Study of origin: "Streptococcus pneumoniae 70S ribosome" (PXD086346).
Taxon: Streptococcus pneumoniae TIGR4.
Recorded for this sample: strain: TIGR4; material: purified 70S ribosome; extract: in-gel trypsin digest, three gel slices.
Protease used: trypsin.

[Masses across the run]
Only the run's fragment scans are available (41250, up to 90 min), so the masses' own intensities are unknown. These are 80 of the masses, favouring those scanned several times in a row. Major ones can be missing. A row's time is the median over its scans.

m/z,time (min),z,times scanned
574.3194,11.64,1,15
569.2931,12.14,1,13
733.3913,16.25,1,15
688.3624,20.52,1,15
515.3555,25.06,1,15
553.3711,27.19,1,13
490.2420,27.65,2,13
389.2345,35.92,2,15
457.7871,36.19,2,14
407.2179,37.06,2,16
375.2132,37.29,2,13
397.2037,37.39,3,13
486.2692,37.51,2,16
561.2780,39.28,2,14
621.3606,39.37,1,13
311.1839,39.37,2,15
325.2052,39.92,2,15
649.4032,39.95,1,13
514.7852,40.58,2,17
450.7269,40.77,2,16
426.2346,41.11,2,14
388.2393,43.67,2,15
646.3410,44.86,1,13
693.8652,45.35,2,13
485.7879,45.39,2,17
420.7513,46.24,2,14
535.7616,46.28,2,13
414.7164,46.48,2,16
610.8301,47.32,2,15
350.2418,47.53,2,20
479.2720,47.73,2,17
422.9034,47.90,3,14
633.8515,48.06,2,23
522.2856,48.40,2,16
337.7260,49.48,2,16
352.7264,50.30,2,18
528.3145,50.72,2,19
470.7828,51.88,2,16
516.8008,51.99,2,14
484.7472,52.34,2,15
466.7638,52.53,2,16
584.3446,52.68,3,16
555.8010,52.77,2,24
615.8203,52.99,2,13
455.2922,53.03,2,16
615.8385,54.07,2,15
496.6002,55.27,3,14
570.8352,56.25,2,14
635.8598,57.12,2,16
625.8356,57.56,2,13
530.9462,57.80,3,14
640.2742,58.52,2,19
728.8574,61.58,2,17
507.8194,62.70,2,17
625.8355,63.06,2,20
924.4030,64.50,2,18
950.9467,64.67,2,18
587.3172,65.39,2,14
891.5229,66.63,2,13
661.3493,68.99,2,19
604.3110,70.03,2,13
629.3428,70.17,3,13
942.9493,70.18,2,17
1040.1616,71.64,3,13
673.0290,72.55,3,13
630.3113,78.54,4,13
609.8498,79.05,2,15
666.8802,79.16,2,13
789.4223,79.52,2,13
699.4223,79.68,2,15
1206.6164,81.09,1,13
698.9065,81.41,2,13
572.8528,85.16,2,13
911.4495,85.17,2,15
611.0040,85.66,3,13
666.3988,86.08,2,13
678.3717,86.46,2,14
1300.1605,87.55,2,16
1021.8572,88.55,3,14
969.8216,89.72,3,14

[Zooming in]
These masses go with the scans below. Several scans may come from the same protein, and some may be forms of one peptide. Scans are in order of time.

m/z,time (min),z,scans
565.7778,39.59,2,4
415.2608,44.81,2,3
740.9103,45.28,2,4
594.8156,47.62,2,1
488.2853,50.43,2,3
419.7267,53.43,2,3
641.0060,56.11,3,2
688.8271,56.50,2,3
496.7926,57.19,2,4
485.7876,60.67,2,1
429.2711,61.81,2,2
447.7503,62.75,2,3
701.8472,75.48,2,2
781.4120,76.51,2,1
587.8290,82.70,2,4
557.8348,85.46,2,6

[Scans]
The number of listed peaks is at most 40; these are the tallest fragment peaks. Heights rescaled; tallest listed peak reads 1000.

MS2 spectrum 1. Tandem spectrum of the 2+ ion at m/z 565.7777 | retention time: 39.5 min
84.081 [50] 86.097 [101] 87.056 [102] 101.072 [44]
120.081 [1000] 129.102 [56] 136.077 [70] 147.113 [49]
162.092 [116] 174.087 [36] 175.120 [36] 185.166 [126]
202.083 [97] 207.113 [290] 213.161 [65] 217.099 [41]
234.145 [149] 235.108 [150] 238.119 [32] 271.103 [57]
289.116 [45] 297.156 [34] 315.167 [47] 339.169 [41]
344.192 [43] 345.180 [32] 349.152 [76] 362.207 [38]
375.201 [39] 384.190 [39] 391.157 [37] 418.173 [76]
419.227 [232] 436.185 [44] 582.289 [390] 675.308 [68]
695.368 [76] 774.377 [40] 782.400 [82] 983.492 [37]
Ions assigned: {"y1": 147.113, "y2": 234.145, "y3": 362.207, "y4": 419.227, "y5": 582.289, "y6": 695.368, "y7": 782.400, "y9": 983.492, "b2": 235.108, "b3": 349.152, "b4": 436.185, "y1-H2O": 129.102, "y3-H2O": 344.192, "y3-NH3": 345.180, "b2-H2O": 217.099, "b4-H2O": 418.173, "a2": 207.113, "internal-SN-CO": 174.087, "internal-SN": 202.083, "internal-SNS-H2O": 271.103, "internal-SNS": 289.116, "internal-NSI-H2O": 297.156, "internal-NSI": 315.167, "imm. K-NH3": 84.081, "imm. L/I": 86.097, "imm. N": 87.056, "imm. Q": 101.072, "imm. F": 120.081, "imm. Y": 136.077}
First choice: FSNSIYGQSK
Conf.: almost certain, 99%
Next best: none close
Source protein: Capsular polysaccharide biosynthesis protein Cps4K (cps4K, A0A0H2UNG2)

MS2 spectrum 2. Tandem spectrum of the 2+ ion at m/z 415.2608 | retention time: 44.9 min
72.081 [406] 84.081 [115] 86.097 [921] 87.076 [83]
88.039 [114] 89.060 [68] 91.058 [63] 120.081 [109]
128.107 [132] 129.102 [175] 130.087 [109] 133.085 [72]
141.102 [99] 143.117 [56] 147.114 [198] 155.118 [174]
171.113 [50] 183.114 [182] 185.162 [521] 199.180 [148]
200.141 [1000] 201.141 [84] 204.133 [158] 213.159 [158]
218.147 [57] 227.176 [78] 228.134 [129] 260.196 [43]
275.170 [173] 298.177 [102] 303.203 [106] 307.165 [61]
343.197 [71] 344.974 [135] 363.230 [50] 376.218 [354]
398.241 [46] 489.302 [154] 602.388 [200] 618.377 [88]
Ions assigned: {"y1": 147.114, "y2": 218.147, "y3": 275.170, "y4": 376.218, "y5": 489.302, "y6": 602.388, "b2": 228.134, "y1-H2O": 129.102, "y1-NH3": 130.087, "a2": 200.141, "internal-IL-CO": 199.180, "internal-IL": 227.176, "internal-ITGA": 343.197, "imm. K-NH3": 84.081, "imm. L/I": 86.097}
First choice: NILITGAK
Conf.: almost certain, 99%
Next best: none close
Source protein: Capsular polysaccharide biosynthesis protein Cps4K (cps4K, A0A0H2UNG2)

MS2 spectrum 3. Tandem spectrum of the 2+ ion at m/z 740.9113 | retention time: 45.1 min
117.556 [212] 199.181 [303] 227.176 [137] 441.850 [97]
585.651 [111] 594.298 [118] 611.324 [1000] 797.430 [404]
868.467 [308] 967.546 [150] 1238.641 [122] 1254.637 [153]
Ions assigned: {"y6": 611.324, "y8": 797.430, "y9": 868.467, "y13": 1254.637, "b2": 227.176, "b10": 967.546, "y6-NH3": 594.298, "a2": 199.181}
First choice: IIEGTVASVPPQGGR
Conf.: highly likely, 90%
Next best: none close
Source protein: ATP-dependent Clp protease ATP-binding subunit ClpX (clpX, P63791)

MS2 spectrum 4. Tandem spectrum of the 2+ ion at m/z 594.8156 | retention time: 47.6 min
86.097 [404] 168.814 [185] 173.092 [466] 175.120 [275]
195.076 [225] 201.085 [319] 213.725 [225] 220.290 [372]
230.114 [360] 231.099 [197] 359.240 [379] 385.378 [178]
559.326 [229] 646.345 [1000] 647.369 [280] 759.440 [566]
Ions assigned: {"y1": 175.120, "y3": 359.240, "y5": 559.326, "y6": 646.345, "y7": 759.440, "b2": 201.085, "a2": 173.092, "internal-TQ": 230.114, "internal-ET": 231.099, "imm. L/I": 86.097}
First choice: AETQLSAEALR
Conf.: almost certain, 99%
Next best: none close
Source protein: Phospho-2-dehydro-3-deoxyheptonate aldolase (SP_1700, A0A0H2URE3)

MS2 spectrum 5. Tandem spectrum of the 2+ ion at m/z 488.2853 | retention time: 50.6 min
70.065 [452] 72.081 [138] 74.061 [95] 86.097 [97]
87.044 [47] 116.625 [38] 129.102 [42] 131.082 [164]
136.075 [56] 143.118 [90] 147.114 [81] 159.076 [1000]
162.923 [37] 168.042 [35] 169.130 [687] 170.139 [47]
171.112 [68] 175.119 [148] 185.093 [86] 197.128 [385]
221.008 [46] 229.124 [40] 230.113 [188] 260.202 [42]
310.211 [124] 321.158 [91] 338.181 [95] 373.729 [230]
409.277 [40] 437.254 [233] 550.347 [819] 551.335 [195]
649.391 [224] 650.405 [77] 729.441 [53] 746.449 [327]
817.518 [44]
Ions assigned: {"y1": 175.119, "y2": 338.181, "y3": 437.254, "y5": 649.391, "y6": 746.449, "y6²⁺": 373.729, "b2": 159.076, "b3": 230.113, "y2-NH3": 321.158, "y6-NH3": 729.441, "a1": 74.061, "a2": 131.082, "internal-PV": 197.128, "internal-PVL": 310.211, "internal-PVLV": 409.277, "imm. P": 70.065, "imm. V": 72.081, "imm. L/I": 86.097, "imm. Y": 136.075}
First choice: TGAPVLVYR
Conf.: almost certain, 99%
Next best: none close
Source protein: Capsular polysaccharide biosynthesis protein Cps4K (cps4K, A0A0H2UNG2)

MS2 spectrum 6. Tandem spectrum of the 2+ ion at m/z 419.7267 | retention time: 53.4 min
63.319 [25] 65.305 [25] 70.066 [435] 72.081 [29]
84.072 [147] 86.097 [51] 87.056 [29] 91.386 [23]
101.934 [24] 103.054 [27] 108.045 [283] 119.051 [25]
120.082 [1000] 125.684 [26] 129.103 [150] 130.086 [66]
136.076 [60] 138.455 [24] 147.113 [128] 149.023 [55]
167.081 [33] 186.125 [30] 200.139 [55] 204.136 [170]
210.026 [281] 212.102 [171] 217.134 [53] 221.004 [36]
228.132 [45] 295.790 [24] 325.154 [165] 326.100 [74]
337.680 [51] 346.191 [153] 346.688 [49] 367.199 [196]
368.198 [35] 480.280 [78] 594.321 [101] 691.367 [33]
Ions assigned: {"y1": 147.113, "y2": 204.136, "y3": 367.199, "y4": 480.280, "y5": 594.321, "y6": 691.367, "y6²⁺": 346.191, "y1-H2O": 129.103, "y1-NH3": 130.086, "y2-H2O": 186.125, "y6-NH3²⁺": 337.680, "a2": 217.134, "internal-NL-CO": 200.139, "internal-PN": 212.102, "internal-NL": 228.132, "imm. P": 70.066, "imm. L/I": 86.097, "imm. N": 87.056, "imm. F": 120.082, "imm. Y": 136.076}
First choice: FPNLYGK
Conf.: almost certain, 99%
Next best: none close
Source protein: Capsular polysaccharide biosynthesis protein Cps4K (cps4K, A0A0H2UNG2)

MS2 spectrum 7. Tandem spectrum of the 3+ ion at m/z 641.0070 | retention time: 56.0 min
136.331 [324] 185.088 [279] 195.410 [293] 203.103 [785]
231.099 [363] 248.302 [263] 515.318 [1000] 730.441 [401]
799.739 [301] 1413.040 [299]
Ions assigned: {"y5": 515.318, "y7": 730.441, "b2": 231.099, "a2": 203.103}
First choice: TENTGQFSVNISKPGITK
Conf.: about even, 60%
Next best: none close
Source protein: Capsular polysaccharide biosynthesis protein Cps4K (cps4K, A0A0H2UNG2), if the peptide is right

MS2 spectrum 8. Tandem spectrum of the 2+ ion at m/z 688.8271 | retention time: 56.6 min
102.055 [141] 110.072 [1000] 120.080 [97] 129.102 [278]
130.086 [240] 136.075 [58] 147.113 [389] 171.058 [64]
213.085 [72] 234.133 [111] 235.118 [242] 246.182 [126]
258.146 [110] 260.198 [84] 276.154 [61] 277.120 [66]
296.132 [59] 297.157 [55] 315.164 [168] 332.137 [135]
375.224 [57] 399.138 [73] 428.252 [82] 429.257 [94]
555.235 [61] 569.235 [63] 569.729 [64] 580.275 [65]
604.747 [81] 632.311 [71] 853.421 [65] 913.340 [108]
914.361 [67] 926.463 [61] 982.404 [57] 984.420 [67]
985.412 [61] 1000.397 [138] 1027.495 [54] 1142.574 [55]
Ions assigned: {"y1": 147.113, "y2": 276.154, "y3": 375.224, "y7": 926.463, "y8": 1027.495, "b2": 235.118, "y1-H2O": 129.102, "y1-NH3": 130.086, "y2-H2O": 258.146, "b3-H2O": 332.137, "b8-H2O": 984.420, "b8-NH3": 985.412, "internal-PD": 213.085, "internal-FE": 277.120, "imm. E": 102.055, "imm. H": 110.072, "imm. F": 120.080}
First choice: HPDTFFEQVEK
Conf.: almost certain, 99%
Next best: none close
Source protein: Capsular polysaccharide biosynthesis protein Cps4K (cps4K, A0A0H2UNG2)

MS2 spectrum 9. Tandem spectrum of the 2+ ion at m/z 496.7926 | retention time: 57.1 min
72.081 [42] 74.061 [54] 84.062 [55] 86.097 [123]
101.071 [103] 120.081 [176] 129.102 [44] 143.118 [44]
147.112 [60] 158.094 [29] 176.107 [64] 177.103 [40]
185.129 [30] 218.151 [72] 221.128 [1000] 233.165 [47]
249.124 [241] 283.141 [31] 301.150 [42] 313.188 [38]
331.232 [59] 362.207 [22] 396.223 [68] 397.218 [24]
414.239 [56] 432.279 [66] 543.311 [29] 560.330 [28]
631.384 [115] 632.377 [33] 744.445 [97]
Ions assigned: {"y1": 147.112, "y2": 218.151, "y3": 331.232, "y4": 432.279, "y5": 560.330, "y6": 631.384, "b2": 249.124, "b3": 362.207, "y1-H2O": 129.102, "y5-NH3": 543.311, "a1": 74.061, "a2": 221.128, "internal-LA": 185.129, "internal-AQT-H2O": 283.141, "internal-AQT": 301.150, "internal-LAQ": 313.188, "imm. L/I": 86.097, "imm. Q": 101.071, "imm. F": 120.081}
First choice: TFLAQTLAK
Conf.: almost certain, 99%
Next best: none close
Source protein: ATP-dependent Clp protease ATP-binding subunit ClpX (clpX, P63791)

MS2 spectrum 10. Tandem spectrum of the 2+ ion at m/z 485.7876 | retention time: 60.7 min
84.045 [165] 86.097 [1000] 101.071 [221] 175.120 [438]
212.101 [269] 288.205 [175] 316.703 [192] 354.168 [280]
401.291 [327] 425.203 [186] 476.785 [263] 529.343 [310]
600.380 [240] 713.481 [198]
Ions assigned: {"y1": 175.120, "y2": 288.205, "y3": 401.291, "y4": 529.343, "y5": 600.380, "y6": 713.481, "b3-NH3": 354.168, "b4-NH3": 425.203, "a1": 101.071, "precursor-H2O²⁺": 476.785, "imm. E-H2O": 84.045, "imm. L/I": 86.097}
First choice: QELAQLLR
Conf.: almost certain, 99%
Next best: none close
Source protein: cysteine desulfurase (SP_1094, A0A0H2UPX6)

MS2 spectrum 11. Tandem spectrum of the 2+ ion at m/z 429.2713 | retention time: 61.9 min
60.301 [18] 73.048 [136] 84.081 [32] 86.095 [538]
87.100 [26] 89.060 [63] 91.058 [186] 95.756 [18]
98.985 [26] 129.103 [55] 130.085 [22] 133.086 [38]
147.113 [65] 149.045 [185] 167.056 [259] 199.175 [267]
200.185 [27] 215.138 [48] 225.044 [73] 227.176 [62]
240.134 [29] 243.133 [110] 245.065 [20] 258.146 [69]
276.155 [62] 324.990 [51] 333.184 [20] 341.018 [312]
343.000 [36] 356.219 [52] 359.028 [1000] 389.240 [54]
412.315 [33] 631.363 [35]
Ions assigned: {"y1": 147.113, "y2": 276.155, "y3": 389.240, "y5": 631.363, "b2": 227.176, "b3": 356.219, "y1-H2O": 129.103, "y1-NH3": 130.085, "y2-H2O": 258.146, "imm. K-NH3": 84.081, "imm. L/I": 86.095, "imm. L/I iso1": 87.100}
First choice: LLEILEK
Conf.: almost certain, 99%
Next best: none close
Source protein: Capsular polysaccharide biosynthesis protein Cps4K (cps4K, A0A0H2UNG2)

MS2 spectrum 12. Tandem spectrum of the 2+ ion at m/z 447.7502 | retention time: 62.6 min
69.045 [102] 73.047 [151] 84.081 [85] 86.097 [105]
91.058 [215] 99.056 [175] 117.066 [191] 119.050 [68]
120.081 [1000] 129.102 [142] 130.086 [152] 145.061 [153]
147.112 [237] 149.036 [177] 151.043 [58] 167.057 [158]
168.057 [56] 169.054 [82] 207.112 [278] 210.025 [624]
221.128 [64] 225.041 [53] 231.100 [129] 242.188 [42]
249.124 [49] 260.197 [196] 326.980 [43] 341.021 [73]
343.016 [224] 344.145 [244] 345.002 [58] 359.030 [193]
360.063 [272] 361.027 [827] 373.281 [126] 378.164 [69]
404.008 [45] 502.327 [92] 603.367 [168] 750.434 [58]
Ions assigned: {"y1": 147.112, "y2": 260.197, "y3": 373.281, "y4": 502.327, "y5": 603.367, "y6": 750.434, "b2": 145.061, "y1-H2O": 129.102, "y1-NH3": 130.086, "y2-H2O": 242.188, "a2": 117.066, "internal-FTE": 378.164, "imm. K-NH3": 84.081, "imm. L/I": 86.097, "imm. F": 120.081}
First choice: GSFTELLK
Conf.: almost certain, 99%
Next best: none close
Source protein: Capsular polysaccharide biosynthesis protein Cps4K (cps4K, A0A0H2UNG2)

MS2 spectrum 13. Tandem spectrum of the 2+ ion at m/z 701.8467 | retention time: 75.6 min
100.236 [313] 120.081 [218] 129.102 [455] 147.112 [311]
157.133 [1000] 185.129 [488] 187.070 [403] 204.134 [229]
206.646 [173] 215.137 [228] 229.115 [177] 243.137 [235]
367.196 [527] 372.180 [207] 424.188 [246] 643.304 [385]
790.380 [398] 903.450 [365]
Ions assigned: {"y1": 147.112, "y2": 204.134, "y3": 367.196, "y5": 643.304, "y6": 790.380, "y7": 903.450, "b2": 185.129, "y1-H2O": 129.102, "a2": 157.133, "internal-GE": 187.070, "imm. F": 120.081}
First choice: LAGEELFFEYGK
Conf.: almost certain, 99%
Next best: none close
Source protein: Capsular polysaccharide biosynthesis protein Cps4K (cps4K, A0A0H2UNG2)

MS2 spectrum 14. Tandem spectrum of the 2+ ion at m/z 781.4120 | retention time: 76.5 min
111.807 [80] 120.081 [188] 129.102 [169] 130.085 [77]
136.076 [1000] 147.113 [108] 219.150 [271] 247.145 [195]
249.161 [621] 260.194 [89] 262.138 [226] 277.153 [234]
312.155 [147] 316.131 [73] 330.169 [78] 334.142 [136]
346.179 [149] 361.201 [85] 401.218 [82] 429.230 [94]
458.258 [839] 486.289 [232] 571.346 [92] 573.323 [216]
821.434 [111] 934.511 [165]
Ions assigned: {"y1": 147.113, "y2": 262.138, "y3": 361.201, "y4": 458.258, "y5": 571.346, "y7": 821.434, "y8": 934.511, "b2": 277.153, "y1-H2O": 129.102, "y1-NH3": 130.085, "b3-H2O": 346.179, "a2": 249.161, "internal-PVD": 312.155, "imm. Y": 136.076}
First choice: LYSTYLSYLPVDK
Conf.: almost certain, 99%
Next best: none close
Source protein: Capsular polysaccharide biosynthesis protein Cps4K (cps4K, A0A0H2UNG2)

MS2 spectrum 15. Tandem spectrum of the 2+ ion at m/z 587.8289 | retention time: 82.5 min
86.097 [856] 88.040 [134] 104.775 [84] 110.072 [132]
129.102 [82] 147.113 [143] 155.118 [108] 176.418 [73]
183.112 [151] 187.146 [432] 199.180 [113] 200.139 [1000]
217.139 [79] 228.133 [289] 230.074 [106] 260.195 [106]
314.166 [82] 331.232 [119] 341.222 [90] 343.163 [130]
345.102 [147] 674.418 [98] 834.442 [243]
Ions assigned: {"y1": 147.113, "y2": 260.195, "y3": 331.232, "y6": 674.418, "y7": 834.442, "b2": 228.133, "b3": 341.222, "y1-H2O": 129.102, "a2": 200.139, "imm. L/I": 86.097}
First choice: NLIC(+57.02)TLEALK
Conf.: almost certain, 99%
Next best: none close
Source protein: Capsular polysaccharide biosynthesis protein Cps4K (cps4K, A0A0H2UNG2)

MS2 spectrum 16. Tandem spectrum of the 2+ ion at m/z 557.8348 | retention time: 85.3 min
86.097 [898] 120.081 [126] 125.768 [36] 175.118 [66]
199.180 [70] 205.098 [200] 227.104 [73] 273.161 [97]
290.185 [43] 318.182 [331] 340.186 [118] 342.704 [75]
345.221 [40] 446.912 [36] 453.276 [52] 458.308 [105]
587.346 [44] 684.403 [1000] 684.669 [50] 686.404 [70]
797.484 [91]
Ions assigned: {"y1": 175.118, "y3": 345.221, "y4": 458.308, "y5": 587.346, "y6": 684.403, "y6²⁺": 342.704, "y7": 797.484, "b2": 205.098, "b3": 318.182, "a3": 290.185, "internal-PE": 227.104, "internal-IPE": 340.186, "imm. L/I": 86.097, "imm. F": 120.081}
First choice: FGIIPELIGR
Conf.: almost certain, 99%
Next best: none close
Source protein: ATP-dependent Clp protease ATP-binding subunit ClpX (clpX, P63791)

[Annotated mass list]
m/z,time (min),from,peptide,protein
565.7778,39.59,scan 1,FSNSIYGQSK,cps4K
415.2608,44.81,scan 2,NILITGAK,cps4K
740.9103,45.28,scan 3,IIEGTVASVPPQGGR,clpX
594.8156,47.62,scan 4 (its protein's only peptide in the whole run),AETQLSAEALR,Phospho-2-dehydro-3-deoxyheptonate aldolase (A0A0H2URE3) (rests on one peptide)
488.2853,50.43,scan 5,TGAPVLVYR,cps4K
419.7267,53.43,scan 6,FPNLYGK,cps4K
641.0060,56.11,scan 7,TENTGQFSVNISKPGITK (uncertain),"cps4K, if the peptide is right"
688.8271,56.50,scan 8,HPDTFFEQVEK,cps4K
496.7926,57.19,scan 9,TFLAQTLAK,clpX
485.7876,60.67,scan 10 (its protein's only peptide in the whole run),QELAQLLR,cysteine desulfurase (A0A0H2UPX6) (rests on one peptide)
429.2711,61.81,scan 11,LLEILEK,cps4K
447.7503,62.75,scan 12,GSFTELLK,cps4K
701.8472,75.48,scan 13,LAGEELFFEYGK,cps4K
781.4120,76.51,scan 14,LYSTYLSYLPVDK,cps4K
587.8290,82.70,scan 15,NLIC(+57.02)TLEALK,cps4K
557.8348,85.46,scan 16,FGIIPELIGR,clpX

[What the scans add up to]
- Scans 1, 2, 5, 6, 8, 11, 12, 13, 14 and 15: 10 peptides of Capsular polysaccharide biosynthesis protein Cps4K (cps4K, A0A0H2UNG2). These scans cover residues 4-11, 17-26, 89-95, 116-137, 139-154, 266-278, 291-298 and 399-409 of its 409 residues. Scan 7 may belong here too.
- Scans 3, 9 and 16: 3 peptides of ATP-dependent Clp protease ATP-binding subunit ClpX (clpX, P63791). These scans cover residues 126-134, 214-228 and 294-303 of its 410 residues.